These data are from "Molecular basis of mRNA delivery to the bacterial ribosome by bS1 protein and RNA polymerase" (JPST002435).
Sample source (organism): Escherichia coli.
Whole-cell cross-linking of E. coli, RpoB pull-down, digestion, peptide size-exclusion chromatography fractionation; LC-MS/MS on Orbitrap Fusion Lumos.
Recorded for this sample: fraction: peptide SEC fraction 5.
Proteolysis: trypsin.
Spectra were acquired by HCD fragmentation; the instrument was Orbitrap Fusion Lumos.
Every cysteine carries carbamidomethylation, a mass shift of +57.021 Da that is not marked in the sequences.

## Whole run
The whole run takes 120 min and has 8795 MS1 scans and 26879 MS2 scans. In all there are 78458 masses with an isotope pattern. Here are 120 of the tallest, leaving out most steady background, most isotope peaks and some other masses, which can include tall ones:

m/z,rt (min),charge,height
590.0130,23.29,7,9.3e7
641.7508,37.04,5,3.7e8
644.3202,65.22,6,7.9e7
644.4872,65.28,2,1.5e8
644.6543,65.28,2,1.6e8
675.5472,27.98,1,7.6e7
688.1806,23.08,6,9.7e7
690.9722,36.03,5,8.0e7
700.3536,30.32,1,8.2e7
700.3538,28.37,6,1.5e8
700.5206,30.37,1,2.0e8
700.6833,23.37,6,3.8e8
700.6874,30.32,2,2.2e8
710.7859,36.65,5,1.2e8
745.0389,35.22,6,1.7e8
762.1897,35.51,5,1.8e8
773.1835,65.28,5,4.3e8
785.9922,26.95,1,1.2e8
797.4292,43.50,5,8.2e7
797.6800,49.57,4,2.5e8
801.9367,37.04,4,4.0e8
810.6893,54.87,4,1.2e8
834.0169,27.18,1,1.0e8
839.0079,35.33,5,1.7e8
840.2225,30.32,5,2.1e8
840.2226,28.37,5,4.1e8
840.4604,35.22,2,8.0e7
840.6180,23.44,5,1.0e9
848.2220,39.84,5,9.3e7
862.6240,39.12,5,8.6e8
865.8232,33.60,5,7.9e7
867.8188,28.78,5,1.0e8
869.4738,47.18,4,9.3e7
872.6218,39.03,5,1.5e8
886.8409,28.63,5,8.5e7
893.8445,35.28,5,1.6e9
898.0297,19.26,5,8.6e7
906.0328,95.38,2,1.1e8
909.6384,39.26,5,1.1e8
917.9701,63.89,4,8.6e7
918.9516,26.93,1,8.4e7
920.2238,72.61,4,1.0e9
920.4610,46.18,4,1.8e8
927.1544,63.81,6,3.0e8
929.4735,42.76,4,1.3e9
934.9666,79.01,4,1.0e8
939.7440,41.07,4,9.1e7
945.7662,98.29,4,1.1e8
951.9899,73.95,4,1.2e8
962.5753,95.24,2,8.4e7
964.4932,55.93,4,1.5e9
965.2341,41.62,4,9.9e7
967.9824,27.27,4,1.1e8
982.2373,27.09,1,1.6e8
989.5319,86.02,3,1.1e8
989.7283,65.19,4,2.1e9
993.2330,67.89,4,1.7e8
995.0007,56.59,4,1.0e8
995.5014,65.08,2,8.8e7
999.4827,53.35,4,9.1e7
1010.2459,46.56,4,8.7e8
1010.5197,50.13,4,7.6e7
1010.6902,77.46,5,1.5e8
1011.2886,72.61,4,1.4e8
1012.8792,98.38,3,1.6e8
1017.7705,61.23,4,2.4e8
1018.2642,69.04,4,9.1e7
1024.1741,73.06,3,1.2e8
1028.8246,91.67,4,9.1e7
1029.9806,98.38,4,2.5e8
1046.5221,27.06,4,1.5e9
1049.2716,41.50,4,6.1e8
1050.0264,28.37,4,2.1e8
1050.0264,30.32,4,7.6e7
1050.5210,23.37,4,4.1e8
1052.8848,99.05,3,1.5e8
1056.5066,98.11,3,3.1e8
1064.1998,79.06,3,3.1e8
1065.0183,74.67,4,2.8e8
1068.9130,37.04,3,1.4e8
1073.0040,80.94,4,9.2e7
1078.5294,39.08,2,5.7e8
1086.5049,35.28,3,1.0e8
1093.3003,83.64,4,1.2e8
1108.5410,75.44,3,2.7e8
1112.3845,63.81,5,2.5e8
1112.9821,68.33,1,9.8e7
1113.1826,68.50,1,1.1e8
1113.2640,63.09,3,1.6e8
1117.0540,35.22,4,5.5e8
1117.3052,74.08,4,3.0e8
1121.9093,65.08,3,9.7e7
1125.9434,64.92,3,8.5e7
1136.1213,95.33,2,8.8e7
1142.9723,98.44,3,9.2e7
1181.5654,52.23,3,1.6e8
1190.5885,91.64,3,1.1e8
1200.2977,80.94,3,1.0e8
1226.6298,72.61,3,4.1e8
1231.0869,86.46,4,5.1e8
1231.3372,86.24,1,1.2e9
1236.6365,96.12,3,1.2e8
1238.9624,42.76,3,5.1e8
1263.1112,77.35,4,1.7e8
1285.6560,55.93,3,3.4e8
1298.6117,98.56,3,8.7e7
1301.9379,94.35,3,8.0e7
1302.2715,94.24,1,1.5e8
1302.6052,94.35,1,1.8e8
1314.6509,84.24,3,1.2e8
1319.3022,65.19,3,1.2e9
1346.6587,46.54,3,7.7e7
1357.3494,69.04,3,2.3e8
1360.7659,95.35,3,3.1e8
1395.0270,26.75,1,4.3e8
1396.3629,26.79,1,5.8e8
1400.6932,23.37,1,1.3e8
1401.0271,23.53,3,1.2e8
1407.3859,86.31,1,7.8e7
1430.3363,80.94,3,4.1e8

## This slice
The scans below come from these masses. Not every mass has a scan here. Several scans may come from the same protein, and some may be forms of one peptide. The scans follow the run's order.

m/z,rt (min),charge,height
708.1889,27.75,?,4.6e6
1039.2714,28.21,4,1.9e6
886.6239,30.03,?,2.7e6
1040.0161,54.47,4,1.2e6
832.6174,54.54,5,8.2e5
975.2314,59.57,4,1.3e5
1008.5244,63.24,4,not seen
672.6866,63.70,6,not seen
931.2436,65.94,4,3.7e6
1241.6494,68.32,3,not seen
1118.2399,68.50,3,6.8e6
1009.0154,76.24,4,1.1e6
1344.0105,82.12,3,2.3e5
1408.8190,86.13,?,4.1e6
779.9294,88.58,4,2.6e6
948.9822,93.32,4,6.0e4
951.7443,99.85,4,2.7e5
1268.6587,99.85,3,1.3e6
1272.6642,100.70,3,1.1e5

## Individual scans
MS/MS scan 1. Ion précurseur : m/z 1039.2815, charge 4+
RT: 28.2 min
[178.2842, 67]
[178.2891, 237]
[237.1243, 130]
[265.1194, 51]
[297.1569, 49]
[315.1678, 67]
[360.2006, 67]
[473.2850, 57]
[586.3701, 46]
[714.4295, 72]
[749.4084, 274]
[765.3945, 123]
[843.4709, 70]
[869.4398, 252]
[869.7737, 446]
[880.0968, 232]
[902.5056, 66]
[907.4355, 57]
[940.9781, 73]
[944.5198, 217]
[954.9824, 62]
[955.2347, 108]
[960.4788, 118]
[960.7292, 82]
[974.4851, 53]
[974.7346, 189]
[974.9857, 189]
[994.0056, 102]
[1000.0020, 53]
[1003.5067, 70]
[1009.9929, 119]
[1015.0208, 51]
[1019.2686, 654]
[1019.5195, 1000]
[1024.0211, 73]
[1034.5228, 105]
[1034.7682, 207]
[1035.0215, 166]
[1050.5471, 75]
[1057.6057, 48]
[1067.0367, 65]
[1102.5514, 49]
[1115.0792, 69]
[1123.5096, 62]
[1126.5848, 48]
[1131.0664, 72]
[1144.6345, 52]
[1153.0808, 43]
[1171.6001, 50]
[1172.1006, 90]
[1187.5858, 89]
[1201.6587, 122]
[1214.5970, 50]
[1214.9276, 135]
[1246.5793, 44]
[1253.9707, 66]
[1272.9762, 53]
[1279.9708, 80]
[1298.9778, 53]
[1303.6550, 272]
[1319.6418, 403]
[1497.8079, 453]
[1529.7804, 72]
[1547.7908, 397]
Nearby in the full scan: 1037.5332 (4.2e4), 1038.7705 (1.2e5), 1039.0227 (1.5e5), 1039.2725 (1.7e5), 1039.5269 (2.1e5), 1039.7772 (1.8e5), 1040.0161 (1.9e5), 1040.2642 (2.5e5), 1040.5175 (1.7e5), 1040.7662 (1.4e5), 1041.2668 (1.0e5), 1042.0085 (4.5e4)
Sequence: no peptide assigned

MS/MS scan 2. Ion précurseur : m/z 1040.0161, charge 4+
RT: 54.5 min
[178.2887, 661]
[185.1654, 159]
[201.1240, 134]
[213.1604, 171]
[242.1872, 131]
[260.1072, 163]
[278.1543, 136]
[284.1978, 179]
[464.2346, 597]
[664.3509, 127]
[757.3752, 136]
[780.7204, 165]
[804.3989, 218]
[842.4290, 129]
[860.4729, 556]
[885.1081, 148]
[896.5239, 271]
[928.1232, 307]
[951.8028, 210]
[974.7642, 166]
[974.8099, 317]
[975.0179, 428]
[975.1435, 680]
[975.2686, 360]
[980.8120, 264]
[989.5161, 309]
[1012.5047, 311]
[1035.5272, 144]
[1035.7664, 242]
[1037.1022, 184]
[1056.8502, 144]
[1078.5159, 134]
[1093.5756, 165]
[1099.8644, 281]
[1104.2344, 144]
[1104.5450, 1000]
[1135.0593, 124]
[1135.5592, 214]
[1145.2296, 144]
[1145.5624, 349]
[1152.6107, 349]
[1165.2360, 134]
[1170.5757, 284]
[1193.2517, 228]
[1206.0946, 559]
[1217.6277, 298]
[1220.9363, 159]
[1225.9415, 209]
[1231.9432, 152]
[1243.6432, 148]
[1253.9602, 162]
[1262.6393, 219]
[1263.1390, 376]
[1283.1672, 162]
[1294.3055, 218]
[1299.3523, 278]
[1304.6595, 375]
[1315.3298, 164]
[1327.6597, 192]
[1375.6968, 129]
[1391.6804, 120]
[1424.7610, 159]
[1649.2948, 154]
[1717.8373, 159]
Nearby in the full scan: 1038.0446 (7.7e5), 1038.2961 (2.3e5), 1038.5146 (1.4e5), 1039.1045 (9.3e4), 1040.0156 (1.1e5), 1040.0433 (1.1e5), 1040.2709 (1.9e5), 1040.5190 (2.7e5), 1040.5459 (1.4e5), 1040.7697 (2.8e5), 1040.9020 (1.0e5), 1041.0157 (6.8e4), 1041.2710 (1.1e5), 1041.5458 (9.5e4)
Sequence: DLPTISAQHFHTAVHNEEQLAALEEASLDEPVTVWMK
How sure: 90%
Not ruled out: none
Ions assigned:
278.15 y2
464.23 y3
664.35 y5
860.47 y7
989.52 y8
1104.55 y9
1217.63 y10
1304.66 y11
1375.70 y12
1078.52 b19++
1135.06 b20++
1170.58 b21++
780.72 b21+++
1206.09 b22++
804.40 b22+++
1262.64 b23++
885.11 b24+++
1391.68 b25++
928.12 b25+++
951.80 b26+++
980.81 b27+++
1056.85 b29+++
1649.29 b30++
1099.86 b30+++
1165.24 b32+++
1231.94 b34+++
201.12 a2
1035.77 prec-NH3++++
1135.56 b20++ isotope
1263.14 b23++ isotope

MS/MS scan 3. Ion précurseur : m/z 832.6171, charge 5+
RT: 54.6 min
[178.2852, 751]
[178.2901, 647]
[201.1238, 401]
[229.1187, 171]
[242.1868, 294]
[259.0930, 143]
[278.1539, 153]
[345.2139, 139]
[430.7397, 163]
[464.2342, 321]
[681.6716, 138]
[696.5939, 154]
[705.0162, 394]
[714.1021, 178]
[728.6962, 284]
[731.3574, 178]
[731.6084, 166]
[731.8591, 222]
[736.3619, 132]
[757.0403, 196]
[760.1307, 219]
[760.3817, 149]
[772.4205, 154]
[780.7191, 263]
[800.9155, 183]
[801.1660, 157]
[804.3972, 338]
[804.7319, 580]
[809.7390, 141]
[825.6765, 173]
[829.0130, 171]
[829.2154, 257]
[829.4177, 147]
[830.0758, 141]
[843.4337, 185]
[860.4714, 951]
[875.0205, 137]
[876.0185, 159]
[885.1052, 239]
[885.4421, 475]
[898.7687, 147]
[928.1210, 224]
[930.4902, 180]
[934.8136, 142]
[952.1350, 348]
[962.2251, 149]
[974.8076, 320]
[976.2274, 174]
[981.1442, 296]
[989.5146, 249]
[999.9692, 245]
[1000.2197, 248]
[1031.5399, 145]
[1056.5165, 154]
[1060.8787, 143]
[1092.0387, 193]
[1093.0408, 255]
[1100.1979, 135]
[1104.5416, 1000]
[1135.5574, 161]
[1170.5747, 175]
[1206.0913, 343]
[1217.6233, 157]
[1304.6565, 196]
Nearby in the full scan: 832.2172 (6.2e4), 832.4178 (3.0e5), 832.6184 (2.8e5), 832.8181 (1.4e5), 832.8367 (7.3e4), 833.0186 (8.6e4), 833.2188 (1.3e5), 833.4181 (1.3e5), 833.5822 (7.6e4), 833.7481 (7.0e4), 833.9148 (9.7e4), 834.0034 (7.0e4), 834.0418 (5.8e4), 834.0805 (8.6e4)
Sequence: DLPTISAQHFHTAVHNEEQLAALEEASLDEPVTVWMK with an M+2 precursor
How sure: 90%
Not ruled out: none
Ions assigned:
278.15 y2
464.23 y3
860.47 y7
430.74 y7++
989.51 y8
1104.54 y9
1217.62 y10
1304.66 y11
229.12 b2
885.44 b16++
757.04 b20+++
1170.57 b21++
780.72 b21+++
1206.09 b22++
804.40 b22+++
885.11 b24+++
928.12 b25+++
201.12 a2
804.73 b22+++ isotope

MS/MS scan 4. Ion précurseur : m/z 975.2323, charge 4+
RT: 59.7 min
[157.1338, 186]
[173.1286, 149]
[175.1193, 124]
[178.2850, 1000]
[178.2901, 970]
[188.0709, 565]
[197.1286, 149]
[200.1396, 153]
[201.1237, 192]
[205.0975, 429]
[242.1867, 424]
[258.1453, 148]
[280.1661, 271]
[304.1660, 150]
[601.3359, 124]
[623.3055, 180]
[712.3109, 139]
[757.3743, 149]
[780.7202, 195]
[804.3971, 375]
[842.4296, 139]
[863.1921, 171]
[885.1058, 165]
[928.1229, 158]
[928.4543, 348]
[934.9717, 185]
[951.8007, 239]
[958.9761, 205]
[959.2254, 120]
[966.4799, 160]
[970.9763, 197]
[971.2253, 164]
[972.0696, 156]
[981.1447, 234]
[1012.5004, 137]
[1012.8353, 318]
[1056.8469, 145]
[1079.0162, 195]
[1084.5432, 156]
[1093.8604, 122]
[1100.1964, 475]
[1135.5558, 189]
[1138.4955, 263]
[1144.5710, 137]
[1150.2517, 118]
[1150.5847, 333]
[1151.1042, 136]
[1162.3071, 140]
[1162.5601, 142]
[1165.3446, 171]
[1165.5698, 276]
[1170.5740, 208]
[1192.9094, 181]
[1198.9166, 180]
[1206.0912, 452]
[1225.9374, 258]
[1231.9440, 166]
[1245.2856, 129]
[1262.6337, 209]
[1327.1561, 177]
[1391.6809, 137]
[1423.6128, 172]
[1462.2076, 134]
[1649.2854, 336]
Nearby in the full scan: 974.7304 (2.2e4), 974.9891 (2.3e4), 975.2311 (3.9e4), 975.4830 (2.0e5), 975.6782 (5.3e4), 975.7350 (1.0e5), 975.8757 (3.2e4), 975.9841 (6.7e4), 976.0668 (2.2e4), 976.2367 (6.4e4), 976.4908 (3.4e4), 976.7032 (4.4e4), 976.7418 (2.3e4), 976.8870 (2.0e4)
Compared with scan 2, this peptide measures about 259.14 Da lighter. The peaks in common include scan 2's b23++, b24+++, b25++, b25+++, b26+++, b29+++, b30++ and b34+++. Moved by the same mass: scan 2's y3 to 205.10 (y1 here), y7 to 601.34 (y5 here).
Sequence: DLPTISAQHFHTAVHNEEQLAALEEASLDEPVTVW
How sure: 90%
Not ruled out: none
Ions assigned:
205.10 y1
304.17 y2
601.34 y5
1170.57 b21++
780.72 b21+++
1206.09 b22++
804.40 b22+++
1262.63 b23++
1327.16 b24++
885.11 b24+++
1391.68 b25++
928.12 b25+++
951.80 b26+++
1056.85 b29+++
1649.29 b30++
1198.92 b33+++
1231.94 b34+++
1462.21 b27-NH3++
201.12 a2
970.98 prec-NH3++++
928.45 b25+++ isotope
971.23 prec-NH3++++ isotope

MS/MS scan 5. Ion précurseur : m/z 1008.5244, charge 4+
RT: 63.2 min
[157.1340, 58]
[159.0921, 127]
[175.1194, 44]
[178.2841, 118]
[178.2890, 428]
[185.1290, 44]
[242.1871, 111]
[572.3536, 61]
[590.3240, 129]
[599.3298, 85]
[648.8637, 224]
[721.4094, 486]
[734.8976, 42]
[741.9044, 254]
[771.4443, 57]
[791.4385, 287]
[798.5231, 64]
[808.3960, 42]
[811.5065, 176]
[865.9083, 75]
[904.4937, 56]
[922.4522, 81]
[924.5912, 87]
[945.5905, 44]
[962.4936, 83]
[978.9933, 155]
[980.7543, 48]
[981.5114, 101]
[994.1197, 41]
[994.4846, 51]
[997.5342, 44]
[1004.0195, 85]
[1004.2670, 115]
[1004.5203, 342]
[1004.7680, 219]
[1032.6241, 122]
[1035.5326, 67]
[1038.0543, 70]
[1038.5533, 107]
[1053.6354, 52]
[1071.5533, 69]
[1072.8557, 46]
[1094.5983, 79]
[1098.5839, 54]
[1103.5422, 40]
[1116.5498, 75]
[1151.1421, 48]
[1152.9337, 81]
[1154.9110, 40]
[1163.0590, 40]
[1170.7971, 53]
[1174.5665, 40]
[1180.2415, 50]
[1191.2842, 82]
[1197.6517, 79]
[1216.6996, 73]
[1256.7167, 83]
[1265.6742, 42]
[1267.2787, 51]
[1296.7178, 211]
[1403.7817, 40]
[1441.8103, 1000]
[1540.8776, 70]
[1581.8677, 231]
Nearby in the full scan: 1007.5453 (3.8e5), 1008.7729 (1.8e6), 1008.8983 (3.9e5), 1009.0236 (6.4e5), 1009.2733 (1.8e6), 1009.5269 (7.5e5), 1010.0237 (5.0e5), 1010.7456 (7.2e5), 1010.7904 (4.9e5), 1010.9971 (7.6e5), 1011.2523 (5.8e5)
Sequence: LAFENPLSHHFAHNDLLLAEDATAFSHSFLLGGAVLR
How sure: 90%
Not ruled out: none
Ions assigned:
175.12 y1
572.35 y6
798.52 y8
945.59 y9
1032.62 y10
1256.72 y12
1403.78 y13
981.51 y19++
1038.05 y20++
1094.60 y21++
1151.14 y22++
1265.67 y24++
1152.93 y32+++
962.49 y35++++
185.13 b2
808.40 b14++
865.91 b15++
922.45 b16++
978.99 b17++
1035.53 b18++
157.13 a2
1004.02 prec-H2O++++
1004.27 prec-NH3++++
1004.52 prec-NH3++++ isotope
1004.77 prec-NH3++++ 2nd isotope
1038.55 y20++ isotope
Further peaks fit a co-eluting peptide: IGQVKDENITVVWVPGAYELPLAAGALAK [z=3] - y9 811.51, y10 924.59, b9 997.53, y11 1053.64, b10 1098.58, b11 1197.65, y12 1216.70, b12 1296.72, y15 1441.81, y16 1540.88, b14 1581.87

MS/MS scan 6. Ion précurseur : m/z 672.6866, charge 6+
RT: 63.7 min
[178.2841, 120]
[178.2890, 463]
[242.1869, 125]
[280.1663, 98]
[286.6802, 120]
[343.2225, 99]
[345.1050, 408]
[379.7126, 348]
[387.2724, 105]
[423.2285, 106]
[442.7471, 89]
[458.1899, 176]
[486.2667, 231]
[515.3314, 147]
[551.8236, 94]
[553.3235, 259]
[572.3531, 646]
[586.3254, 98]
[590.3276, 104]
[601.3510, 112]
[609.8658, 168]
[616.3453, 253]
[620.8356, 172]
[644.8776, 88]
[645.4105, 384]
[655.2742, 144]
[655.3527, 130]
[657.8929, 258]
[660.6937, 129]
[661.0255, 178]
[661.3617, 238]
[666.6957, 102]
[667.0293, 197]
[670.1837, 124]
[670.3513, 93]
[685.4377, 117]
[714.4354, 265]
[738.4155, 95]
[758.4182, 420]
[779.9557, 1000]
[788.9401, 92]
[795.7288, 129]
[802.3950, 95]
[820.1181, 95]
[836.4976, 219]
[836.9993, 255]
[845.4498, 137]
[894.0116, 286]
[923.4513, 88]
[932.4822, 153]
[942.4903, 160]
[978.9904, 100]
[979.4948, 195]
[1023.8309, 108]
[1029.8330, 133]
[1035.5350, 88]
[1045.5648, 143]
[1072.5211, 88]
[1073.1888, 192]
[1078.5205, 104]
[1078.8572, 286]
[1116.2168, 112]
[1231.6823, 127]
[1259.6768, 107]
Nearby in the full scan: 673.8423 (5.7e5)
The same neutral mass as scan 5, in a different charge state and at about the same time. Recurring here: that scan's b17++, b18++ and y6.
Sequence: LAFENPLSHHFAHNDLLLAEDATAFSHSFLLGGAVLR
How sure: 60%
Not ruled out: none
Ions assigned:
387.27 y3
515.33 y5
572.35 y6
286.68 y6++
685.44 y7
343.22 y7++
978.99 b17++
1035.54 b18++
795.73 b21+++
1078.52 b29+++
1116.22 b30+++
979.49 b17++ isotope
1078.86 b29+++ isotope

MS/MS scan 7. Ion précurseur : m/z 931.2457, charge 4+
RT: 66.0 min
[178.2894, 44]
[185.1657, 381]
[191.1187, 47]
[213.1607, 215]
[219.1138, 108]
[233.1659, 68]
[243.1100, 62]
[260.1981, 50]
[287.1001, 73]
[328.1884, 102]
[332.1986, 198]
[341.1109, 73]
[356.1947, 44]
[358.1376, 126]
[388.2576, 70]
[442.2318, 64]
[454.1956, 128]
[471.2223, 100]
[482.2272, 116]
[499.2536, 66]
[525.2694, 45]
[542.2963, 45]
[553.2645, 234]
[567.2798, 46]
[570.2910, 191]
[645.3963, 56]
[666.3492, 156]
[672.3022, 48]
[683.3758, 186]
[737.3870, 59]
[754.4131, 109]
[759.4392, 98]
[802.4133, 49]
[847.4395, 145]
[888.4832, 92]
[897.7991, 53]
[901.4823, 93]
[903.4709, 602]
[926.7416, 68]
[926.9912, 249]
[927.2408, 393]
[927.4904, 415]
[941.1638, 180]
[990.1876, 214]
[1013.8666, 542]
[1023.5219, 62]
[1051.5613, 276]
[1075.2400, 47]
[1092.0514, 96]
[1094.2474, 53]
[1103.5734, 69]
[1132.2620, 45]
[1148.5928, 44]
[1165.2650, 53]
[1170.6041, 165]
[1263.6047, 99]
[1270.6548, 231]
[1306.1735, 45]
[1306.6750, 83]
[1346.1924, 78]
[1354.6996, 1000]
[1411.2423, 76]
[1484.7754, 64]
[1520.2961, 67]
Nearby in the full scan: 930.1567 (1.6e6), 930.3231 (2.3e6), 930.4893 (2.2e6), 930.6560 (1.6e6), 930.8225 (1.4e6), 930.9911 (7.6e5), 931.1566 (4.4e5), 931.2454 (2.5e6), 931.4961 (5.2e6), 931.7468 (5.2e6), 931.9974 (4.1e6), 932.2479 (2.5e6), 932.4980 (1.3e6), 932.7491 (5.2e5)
Sequence: LVDNGAIAFIPAPFLHAVRDELVCSQENGTVQIK
How sure: 99%
Not ruled out: none
Ions assigned:
260.20 y2
388.26 y3
645.40 y6
759.44 y7
888.48 y8
1103.57 y10
1263.60 y11
1023.52 y18++
1092.05 y19++
1148.59 y20++
1270.65 y22++
847.44 y22+++
1306.17 y23++
1354.70 y24++
903.47 y24+++
1411.24 y25++
941.16 y25+++
1484.78 y26++
990.19 y26+++
1520.30 y27++
1013.87 y27+++
1051.56 y28+++
1075.24 y29+++
1094.25 y30+++
1132.26 y31+++
1170.60 y32+++
213.16 b2
328.19 b3
442.23 b4
499.25 b5
570.29 b6
683.38 b7
754.41 b8
901.48 b9
1346.19 y24-NH3++
482.23 b5-NH3
553.26 b6-NH3
666.35 b7-NH3
737.39 b8-NH3
185.17 a2
542.30 a6
926.74 prec-H2O++++
926.99 prec-NH3++++
191.12 internal-AF-CO
219.11 internal-AF
243.11 internal-NGA
287.10 internal-DNG
332.20 internal-IAF
356.19 internal-NGAI
358.14 internal-DNGA
927.24 prec-NH3++++ isotope
927.49 prec-NH3++++ 2nd isotope
1306.68 y23++ isotope

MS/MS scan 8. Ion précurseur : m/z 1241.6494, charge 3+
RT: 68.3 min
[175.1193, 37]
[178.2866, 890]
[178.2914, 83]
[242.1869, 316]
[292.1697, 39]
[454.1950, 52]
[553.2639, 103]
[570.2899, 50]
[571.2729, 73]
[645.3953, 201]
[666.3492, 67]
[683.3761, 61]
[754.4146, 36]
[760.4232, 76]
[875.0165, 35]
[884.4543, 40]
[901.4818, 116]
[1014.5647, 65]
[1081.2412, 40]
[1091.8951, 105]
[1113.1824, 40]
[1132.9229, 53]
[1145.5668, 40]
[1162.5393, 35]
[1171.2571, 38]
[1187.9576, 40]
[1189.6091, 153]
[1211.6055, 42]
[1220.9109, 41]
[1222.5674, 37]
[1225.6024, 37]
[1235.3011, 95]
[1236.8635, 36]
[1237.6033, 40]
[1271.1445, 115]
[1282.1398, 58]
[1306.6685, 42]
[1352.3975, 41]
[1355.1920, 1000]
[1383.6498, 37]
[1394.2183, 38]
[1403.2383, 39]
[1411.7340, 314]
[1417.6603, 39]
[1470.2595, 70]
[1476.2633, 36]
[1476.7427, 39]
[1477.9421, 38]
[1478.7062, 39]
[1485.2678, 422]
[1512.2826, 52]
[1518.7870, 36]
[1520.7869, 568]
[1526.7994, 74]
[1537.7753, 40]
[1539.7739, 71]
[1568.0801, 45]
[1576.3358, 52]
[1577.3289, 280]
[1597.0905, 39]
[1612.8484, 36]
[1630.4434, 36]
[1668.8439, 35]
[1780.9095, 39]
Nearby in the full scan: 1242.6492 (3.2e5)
Relative to scan 7, the neutral mass is about 0.97 Da heavier. Recurring here: scan 7's b6, b7, b8, b9 and y6. Shifted by that mass, divided by the ion's charge: that scan's y7 to 760.42, y22++ to 1271.14, y23++ to 1306.67, y24++ to 1355.19, y25++ to 1411.73.
Sequence: LVDNGAIAFIPAPFLHAVRDELVCSQEN[+0.9840]GTVQIK
How sure: 90%
Not ruled out: none
Ions assigned:
645.40 y6
760.42 y7
1476.74 y13
1271.14 y22++
1306.67 y23++
1355.19 y24++
1411.73 y25++
1485.27 y26++
1520.79 y27++
1577.33 y28++
1612.85 y29++
570.29 b6
683.38 b7
754.41 b8
901.48 b9
1014.56 b10
1539.77 b28++
242.19 y2-H2O
1476.26 y26-H2O++
1512.28 y27-NH3++
553.26 b6-NH3
666.35 b7-NH3
884.45 b9-NH3

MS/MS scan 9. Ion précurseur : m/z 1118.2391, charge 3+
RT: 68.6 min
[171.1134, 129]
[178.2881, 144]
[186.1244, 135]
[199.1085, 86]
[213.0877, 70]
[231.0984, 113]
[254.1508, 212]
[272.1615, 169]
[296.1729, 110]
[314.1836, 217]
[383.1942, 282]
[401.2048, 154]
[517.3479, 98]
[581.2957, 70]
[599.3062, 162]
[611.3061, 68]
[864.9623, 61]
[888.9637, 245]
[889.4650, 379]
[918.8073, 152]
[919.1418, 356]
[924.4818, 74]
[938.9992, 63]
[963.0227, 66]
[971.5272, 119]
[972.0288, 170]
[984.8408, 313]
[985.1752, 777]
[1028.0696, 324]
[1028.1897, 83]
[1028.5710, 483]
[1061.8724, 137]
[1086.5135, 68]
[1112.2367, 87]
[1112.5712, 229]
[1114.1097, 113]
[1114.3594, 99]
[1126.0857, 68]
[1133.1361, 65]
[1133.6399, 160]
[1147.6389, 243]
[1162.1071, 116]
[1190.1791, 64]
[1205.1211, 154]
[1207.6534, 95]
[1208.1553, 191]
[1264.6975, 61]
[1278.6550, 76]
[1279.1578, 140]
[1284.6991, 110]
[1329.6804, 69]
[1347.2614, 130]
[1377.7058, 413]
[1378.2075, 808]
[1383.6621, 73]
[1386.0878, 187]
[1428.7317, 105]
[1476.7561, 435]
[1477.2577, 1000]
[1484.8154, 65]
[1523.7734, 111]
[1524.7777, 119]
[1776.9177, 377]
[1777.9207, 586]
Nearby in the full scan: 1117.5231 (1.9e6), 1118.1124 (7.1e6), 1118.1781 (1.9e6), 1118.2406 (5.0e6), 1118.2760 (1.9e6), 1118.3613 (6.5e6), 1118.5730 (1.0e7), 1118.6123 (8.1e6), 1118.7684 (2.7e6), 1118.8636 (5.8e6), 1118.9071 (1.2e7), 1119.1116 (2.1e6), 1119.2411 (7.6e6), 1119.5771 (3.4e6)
Sequence: GITEPTPTFSACFGAAFLSLHPTQYAEVLVK
How sure: 90%
Not ruled out: none
Ions assigned:
1147.64 y10
1284.70 y11
1484.82 y13
1126.09 y20++
1205.12 y22++
1278.66 y23++
1377.71 y25++
1476.76 y27++
171.11 b2
272.16 b3
401.20 b4
599.31 b6
1383.66 b26++
254.15 b3-H2O
383.19 b4-H2O
581.30 b6-H2O
1112.24 prec-H2O+++
1112.57 prec-NH3+++
1279.16 y23++ isotope
1378.21 y25++ isotope
1477.26 y27++ isotope

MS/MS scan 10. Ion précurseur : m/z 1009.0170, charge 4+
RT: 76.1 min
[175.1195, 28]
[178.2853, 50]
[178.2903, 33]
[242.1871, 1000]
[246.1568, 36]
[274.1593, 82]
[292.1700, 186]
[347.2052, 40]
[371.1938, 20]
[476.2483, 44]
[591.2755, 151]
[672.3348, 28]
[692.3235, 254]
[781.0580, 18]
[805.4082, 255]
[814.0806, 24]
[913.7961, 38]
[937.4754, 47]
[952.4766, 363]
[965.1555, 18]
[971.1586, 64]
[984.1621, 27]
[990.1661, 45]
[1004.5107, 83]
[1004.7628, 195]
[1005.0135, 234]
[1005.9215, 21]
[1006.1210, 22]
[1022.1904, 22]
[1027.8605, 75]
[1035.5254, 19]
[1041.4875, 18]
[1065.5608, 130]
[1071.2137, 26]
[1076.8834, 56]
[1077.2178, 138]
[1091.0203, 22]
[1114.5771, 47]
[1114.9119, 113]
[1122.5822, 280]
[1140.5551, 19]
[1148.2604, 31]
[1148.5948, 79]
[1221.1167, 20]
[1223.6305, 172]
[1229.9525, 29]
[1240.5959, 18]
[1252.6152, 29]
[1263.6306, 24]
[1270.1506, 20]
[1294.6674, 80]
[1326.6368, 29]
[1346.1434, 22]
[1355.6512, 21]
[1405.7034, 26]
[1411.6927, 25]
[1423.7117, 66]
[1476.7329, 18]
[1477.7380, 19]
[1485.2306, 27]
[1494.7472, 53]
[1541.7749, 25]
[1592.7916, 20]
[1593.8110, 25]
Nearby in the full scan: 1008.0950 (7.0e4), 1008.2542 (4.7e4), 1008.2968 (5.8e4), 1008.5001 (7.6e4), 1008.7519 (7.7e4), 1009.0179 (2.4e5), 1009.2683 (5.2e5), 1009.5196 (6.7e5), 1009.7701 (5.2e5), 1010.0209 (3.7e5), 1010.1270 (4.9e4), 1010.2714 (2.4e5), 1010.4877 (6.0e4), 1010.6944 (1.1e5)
Sequence: not identified

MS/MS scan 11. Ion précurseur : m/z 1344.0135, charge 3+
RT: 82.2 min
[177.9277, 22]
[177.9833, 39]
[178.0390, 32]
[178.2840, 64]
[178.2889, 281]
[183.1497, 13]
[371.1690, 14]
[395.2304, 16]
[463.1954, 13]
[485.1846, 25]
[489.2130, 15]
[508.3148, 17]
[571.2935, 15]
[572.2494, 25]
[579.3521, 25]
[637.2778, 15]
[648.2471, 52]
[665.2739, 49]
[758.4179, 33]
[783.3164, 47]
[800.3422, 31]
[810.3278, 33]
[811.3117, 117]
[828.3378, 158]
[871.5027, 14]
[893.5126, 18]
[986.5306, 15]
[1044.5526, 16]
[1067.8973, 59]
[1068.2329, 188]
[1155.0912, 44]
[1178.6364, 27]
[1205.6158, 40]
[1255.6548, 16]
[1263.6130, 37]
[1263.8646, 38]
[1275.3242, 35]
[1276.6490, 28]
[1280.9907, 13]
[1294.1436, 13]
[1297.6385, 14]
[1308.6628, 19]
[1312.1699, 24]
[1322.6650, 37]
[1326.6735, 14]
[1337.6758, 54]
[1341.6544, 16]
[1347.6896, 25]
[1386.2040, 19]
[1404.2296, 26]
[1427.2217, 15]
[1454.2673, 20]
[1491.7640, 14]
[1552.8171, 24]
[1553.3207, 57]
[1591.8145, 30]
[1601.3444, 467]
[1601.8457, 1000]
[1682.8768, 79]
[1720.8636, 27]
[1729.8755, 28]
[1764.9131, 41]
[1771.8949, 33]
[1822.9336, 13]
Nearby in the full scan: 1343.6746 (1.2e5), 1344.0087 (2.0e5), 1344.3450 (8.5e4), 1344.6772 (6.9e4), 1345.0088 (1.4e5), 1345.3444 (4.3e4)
Sequence: MAGAGNYYPPTVLANVTPEMTAFREEMFGPVAAITIAK with an M+1 precursor
How sure: 60%
Not ruled out: none
Ions assigned:
1155.09 y21++
1205.62 y22++
1312.17 y24++
1347.69 y25++
1404.23 y26++
1552.82 y29++
1601.34 y30++
1682.88 y31++
665.27 b7
828.34 b8
1341.65 b25++
485.18 b6-NH3
648.25 b7-NH3
810.33 b8-H2O
811.31 b8-NH3
637.28 a7
800.34 a8
1337.68 prec-H2O+++
395.23 internal-PPTV
508.31 internal-PPTVL
579.35 internal-PPTVLA
1553.32 y29++ isotope
1601.85 y30++ isotope

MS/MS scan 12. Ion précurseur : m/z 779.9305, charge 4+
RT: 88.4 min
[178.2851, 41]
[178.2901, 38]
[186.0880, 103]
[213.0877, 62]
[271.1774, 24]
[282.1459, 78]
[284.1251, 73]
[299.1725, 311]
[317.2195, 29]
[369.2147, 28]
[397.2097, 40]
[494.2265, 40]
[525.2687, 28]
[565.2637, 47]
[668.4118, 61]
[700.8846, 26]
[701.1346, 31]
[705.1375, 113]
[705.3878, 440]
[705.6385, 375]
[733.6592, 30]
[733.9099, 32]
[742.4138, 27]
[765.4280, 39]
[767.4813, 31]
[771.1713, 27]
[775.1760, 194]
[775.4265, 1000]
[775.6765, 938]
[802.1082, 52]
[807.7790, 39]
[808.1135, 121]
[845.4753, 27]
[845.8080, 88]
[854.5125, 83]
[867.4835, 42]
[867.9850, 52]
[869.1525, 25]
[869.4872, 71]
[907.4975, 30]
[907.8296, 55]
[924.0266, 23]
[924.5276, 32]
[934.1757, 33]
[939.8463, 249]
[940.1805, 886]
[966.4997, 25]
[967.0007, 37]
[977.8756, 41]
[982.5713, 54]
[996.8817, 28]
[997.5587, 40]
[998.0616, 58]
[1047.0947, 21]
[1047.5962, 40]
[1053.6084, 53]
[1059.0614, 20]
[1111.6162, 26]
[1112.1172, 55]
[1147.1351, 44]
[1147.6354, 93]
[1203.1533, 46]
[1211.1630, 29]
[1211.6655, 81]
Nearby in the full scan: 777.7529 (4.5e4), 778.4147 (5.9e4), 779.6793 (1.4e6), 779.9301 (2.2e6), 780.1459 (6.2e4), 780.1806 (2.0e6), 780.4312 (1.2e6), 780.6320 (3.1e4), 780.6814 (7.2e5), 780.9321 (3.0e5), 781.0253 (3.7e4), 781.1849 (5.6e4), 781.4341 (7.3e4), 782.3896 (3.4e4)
Sequence: QGLPDAIQAEVFLHLTESLAQSVTHIAVK with an M+1 precursor
How sure: 90%
Not ruled out: none
Ions assigned:
317.22 y3
668.41 y6
767.48 y7
854.51 y8
982.57 y9
1053.61 y10
742.41 y14++
867.48 y16++
924.03 y17++
997.56 y18++
1047.09 y19++
1111.62 y20++
1147.14 y21++
1211.16 y22++
807.78 y22+++
845.48 y23+++
869.15 y24+++
907.50 y25+++
939.85 y26+++
705.14 y26++++
186.09 b2
299.17 b3
282.15 b3-NH3
494.23 b5-NH3
565.26 b6-NH3
966.50 b18-H2O++
967.00 b18-NH3++
1059.06 b20-NH3++
271.18 a3
775.18 prec-H2O++++
775.43 prec-NH3++++
213.09 internal-PD
284.13 internal-PDA
397.21 internal-LPDA
525.27 internal-PDAIQ
705.39 y26++++ isotope
705.64 y26++++ 2nd isotope
775.68 prec-NH3++++ isotope
808.11 y22+++ isotope
845.81 y23+++ isotope
867.99 y16++ isotope
869.49 y24+++ isotope
907.83 y25+++ isotope
924.53 y17++ isotope
940.18 y26+++ isotope
998.06 y18++ isotope
1047.60 y19++ isotope
1112.12 y20++ isotope
1147.64 y21++ isotope
1211.67 y22++ isotope

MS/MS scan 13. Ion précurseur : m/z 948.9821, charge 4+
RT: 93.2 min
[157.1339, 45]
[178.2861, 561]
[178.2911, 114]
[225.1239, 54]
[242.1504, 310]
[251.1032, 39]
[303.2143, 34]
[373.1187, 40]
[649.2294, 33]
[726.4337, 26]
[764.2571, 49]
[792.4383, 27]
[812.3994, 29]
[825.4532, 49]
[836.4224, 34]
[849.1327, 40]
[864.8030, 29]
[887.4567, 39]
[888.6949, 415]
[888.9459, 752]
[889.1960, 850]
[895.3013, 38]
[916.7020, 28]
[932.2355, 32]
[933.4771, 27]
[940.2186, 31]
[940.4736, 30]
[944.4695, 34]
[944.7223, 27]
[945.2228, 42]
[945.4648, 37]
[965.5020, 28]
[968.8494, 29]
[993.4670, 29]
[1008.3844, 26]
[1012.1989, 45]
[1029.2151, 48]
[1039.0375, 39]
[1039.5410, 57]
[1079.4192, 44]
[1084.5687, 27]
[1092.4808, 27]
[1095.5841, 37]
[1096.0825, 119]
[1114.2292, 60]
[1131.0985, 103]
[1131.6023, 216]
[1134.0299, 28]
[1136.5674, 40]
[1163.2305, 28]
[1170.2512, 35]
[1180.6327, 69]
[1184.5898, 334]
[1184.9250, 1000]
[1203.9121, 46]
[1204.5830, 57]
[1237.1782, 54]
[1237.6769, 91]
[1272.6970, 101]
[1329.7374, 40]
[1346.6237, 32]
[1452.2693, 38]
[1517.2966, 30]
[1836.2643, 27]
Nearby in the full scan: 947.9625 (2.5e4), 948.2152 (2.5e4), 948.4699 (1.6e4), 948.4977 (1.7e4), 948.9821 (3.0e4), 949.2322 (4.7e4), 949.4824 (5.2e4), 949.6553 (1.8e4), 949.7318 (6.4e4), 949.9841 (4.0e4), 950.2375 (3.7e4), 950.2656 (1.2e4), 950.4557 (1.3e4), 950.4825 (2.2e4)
Sequence: LQPDCFEDMIALVALFRPGPLQSGMVDNFIDRK
How sure: 90%
Not ruled out: none
Ions assigned:
303.21 y2
792.44 y6
887.46 y16++
965.50 y17++
1039.04 y18++
1095.58 y19++
1131.10 y20++
1180.63 y21++
1237.18 y22++
1272.70 y23++
1452.27 y26++
1184.59 y31+++
888.69 y31++++
242.15 b2
225.12 b2-NH3
944.47 prec-H2O++++
944.72 prec-NH3++++
888.95 y31++++ isotope
889.20 y31++++ 2nd isotope
1039.54 y18++ isotope
1131.60 y20++ isotope
1184.93 y31+++ isotope
1237.68 y22++ isotope

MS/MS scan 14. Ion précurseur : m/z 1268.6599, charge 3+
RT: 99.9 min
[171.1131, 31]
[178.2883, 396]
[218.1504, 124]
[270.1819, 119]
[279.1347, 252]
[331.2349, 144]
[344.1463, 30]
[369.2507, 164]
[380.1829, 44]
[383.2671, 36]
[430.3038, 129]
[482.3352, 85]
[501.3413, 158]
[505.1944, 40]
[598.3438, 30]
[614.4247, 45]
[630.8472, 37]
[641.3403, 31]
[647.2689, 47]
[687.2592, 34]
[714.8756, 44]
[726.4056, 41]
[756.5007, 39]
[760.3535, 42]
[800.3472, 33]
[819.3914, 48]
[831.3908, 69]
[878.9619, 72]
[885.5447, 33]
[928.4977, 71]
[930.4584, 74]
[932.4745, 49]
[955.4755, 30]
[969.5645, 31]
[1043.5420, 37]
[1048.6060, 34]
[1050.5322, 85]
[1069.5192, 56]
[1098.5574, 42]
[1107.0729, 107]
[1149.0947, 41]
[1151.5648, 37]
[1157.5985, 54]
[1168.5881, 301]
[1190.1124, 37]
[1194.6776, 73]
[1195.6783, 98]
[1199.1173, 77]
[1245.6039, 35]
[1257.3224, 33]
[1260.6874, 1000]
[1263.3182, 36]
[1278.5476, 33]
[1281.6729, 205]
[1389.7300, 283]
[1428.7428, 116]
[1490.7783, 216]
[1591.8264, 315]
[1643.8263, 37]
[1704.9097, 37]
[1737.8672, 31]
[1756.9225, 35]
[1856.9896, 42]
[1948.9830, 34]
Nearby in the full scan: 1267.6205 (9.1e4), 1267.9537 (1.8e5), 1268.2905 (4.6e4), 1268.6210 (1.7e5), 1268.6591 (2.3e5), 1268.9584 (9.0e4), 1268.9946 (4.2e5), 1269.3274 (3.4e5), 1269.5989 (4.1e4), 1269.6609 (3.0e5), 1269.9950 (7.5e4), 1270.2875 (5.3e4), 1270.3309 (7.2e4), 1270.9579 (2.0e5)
Sequence: AVVVIDENDNVIFSQLVDEITTEPDYEAALAVLKA
How sure: 99%
Not ruled out: none
Ions assigned:
218.15 y2
331.23 y3
430.30 y4
501.34 y5
614.42 y6
756.50 y8
885.54 y9
1048.61 y10
1260.69 y12
630.85 y12++
1389.73 y13
1490.78 y14
1591.83 y15
1704.91 y16
1948.98 y18
171.11 b2
270.18 b3
369.25 b4
482.34 b5
726.41 b7
955.48 b9
1069.52 b10
1168.59 b11
1281.67 b12
1428.74 b13
1643.83 b15
1756.92 b16
1151.56 b11-NH3
344.15 internal-VDE
505.19 internal-EPDY
647.27 internal-PDYEAA

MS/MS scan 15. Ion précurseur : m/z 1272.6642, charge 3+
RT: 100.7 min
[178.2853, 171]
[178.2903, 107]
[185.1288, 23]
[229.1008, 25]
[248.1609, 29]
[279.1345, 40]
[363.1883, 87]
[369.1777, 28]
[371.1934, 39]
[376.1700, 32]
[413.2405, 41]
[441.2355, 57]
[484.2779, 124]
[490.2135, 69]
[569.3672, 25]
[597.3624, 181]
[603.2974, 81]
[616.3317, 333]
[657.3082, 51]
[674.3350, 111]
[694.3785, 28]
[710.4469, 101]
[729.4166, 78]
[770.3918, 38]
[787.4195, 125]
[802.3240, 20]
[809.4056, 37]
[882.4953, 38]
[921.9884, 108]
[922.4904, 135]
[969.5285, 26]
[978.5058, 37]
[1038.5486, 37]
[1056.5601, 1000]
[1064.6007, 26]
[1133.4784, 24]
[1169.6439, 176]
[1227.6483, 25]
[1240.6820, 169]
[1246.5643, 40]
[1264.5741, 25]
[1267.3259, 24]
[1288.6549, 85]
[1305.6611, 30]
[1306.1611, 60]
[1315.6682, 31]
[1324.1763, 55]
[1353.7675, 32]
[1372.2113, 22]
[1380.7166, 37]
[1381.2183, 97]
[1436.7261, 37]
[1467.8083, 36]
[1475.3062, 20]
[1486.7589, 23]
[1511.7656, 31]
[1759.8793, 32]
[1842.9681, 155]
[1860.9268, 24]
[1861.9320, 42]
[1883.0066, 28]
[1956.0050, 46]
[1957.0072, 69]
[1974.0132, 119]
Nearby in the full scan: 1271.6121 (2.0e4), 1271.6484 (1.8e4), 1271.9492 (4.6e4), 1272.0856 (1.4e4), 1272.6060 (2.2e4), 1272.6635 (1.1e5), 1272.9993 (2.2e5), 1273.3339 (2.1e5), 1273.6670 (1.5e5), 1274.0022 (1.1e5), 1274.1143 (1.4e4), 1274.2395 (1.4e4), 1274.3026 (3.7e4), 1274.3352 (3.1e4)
Sequence: AIIDAILN[+0.9840]GSLDNAETFTLPMFNLAIPTELPGVDTK
How sure: 95%
Not ruled out: none
Ions assigned:
248.16 y2
363.19 y3
616.33 y6
729.42 y7
1056.56 y10
1169.64 y11
1240.68 y12
1353.77 y13
1467.81 y14
1842.97 y17
921.99 y17++
185.13 b2
413.24 b4
484.28 b5
597.36 b6
710.45 b7
882.50 b9
969.53 b10
1511.77 b15
1759.88 b17
1860.93 b18
1974.01 b19
1038.55 y10-H2O
1064.60 b11-H2O
1956.01 b19-H2O
569.37 a6
229.10 internal-PM
369.18 internal-PGVD
376.17 internal-PMF
441.24 internal-IPTE
490.21 internal-PMFN
603.30 internal-PMFNL
674.34 internal-PMFNLA
922.49 y17++ isotope
1861.93 b18 isotope
1957.01 b19-H2O isotope

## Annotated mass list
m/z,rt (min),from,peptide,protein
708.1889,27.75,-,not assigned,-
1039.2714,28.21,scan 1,not assigned,-
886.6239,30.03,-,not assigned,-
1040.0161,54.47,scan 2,DLPTISAQHFHTAVHNEEQLAALEEASLDEPVTVWMK,alr
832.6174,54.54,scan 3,DLPTISAQHFHTAVHNEEQLAALEEASLDEPVTVWMK with an M+2 precursor,alr
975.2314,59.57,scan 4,DLPTISAQHFHTAVHNEEQLAALEEASLDEPVTVW,alr
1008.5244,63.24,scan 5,LAFENPLSHHFAHNDLLLAEDATAFSHSFLLGGAVLR,sufD
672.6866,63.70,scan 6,LAFENPLSHHFAHNDLLLAEDATAFSHSFLLGGAVLR (uncertain),"sufD, if the peptide is right"
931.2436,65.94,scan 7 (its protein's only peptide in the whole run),LVDNGAIAFIPAPFLHAVRDELVCSQENGTVQIK,rnb (rests on one peptide)
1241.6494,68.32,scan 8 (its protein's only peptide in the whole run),LVDNGAIAFIPAPFLHAVRDELVCSQEN[+0.9840]GTVQIK,rnb (rests on one peptide)
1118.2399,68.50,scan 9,GITEPTPTFSACFGAAFLSLHPTQYAEVLVK,pckA
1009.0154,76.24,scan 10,not assigned,-
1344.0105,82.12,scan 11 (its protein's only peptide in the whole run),MAGAGNYYPPTVLANVTPEMTAFREEMFGPVAAITIAK with an M+1 precursor (uncertain),"sad, if the peptide is right (rests on one peptide)"
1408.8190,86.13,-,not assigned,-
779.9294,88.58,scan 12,QGLPDAIQAEVFLHLTESLAQSVTHIAVK with an M+1 precursor,sufD
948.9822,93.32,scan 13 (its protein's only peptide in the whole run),LQPDCFEDMIALVALFRPGPLQSGMVDNFIDRK,dnaE (rests on one peptide)
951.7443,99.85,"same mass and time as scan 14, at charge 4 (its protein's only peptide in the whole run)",AVVVIDENDNVIFSQLVDEITTEPDYEAALAVLKA,tpx (rests on one peptide)
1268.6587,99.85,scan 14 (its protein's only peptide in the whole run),AVVVIDENDNVIFSQLVDEITTEPDYEAALAVLKA,tpx (rests on one peptide)
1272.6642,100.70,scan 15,AIIDAILN[+0.9840]GSLDNAETFTLPMFNLAIPTELPGVDTK,pckA

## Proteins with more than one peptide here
- Scans 2, 3 and 4: 2 peptides of Alanine racemase, biosynthetic (alr, Q8X5V2). These scans cover residues 86-122 of its 359 residues.
- Scans 5 and 12: 2 peptides of Iron-sulfur cluster assembly protein SufD (sufD, P77689). These scans cover residues 115-143 and 218-254 of its 423 residues. Scan 6 may belong here too.
- Scans 9 and 15: 2 peptides of Phosphoenolpyruvate carboxykinase (ATP) (pckA, Q8X733). These scans cover residues 397-427 and 457-492 of its 540 residues.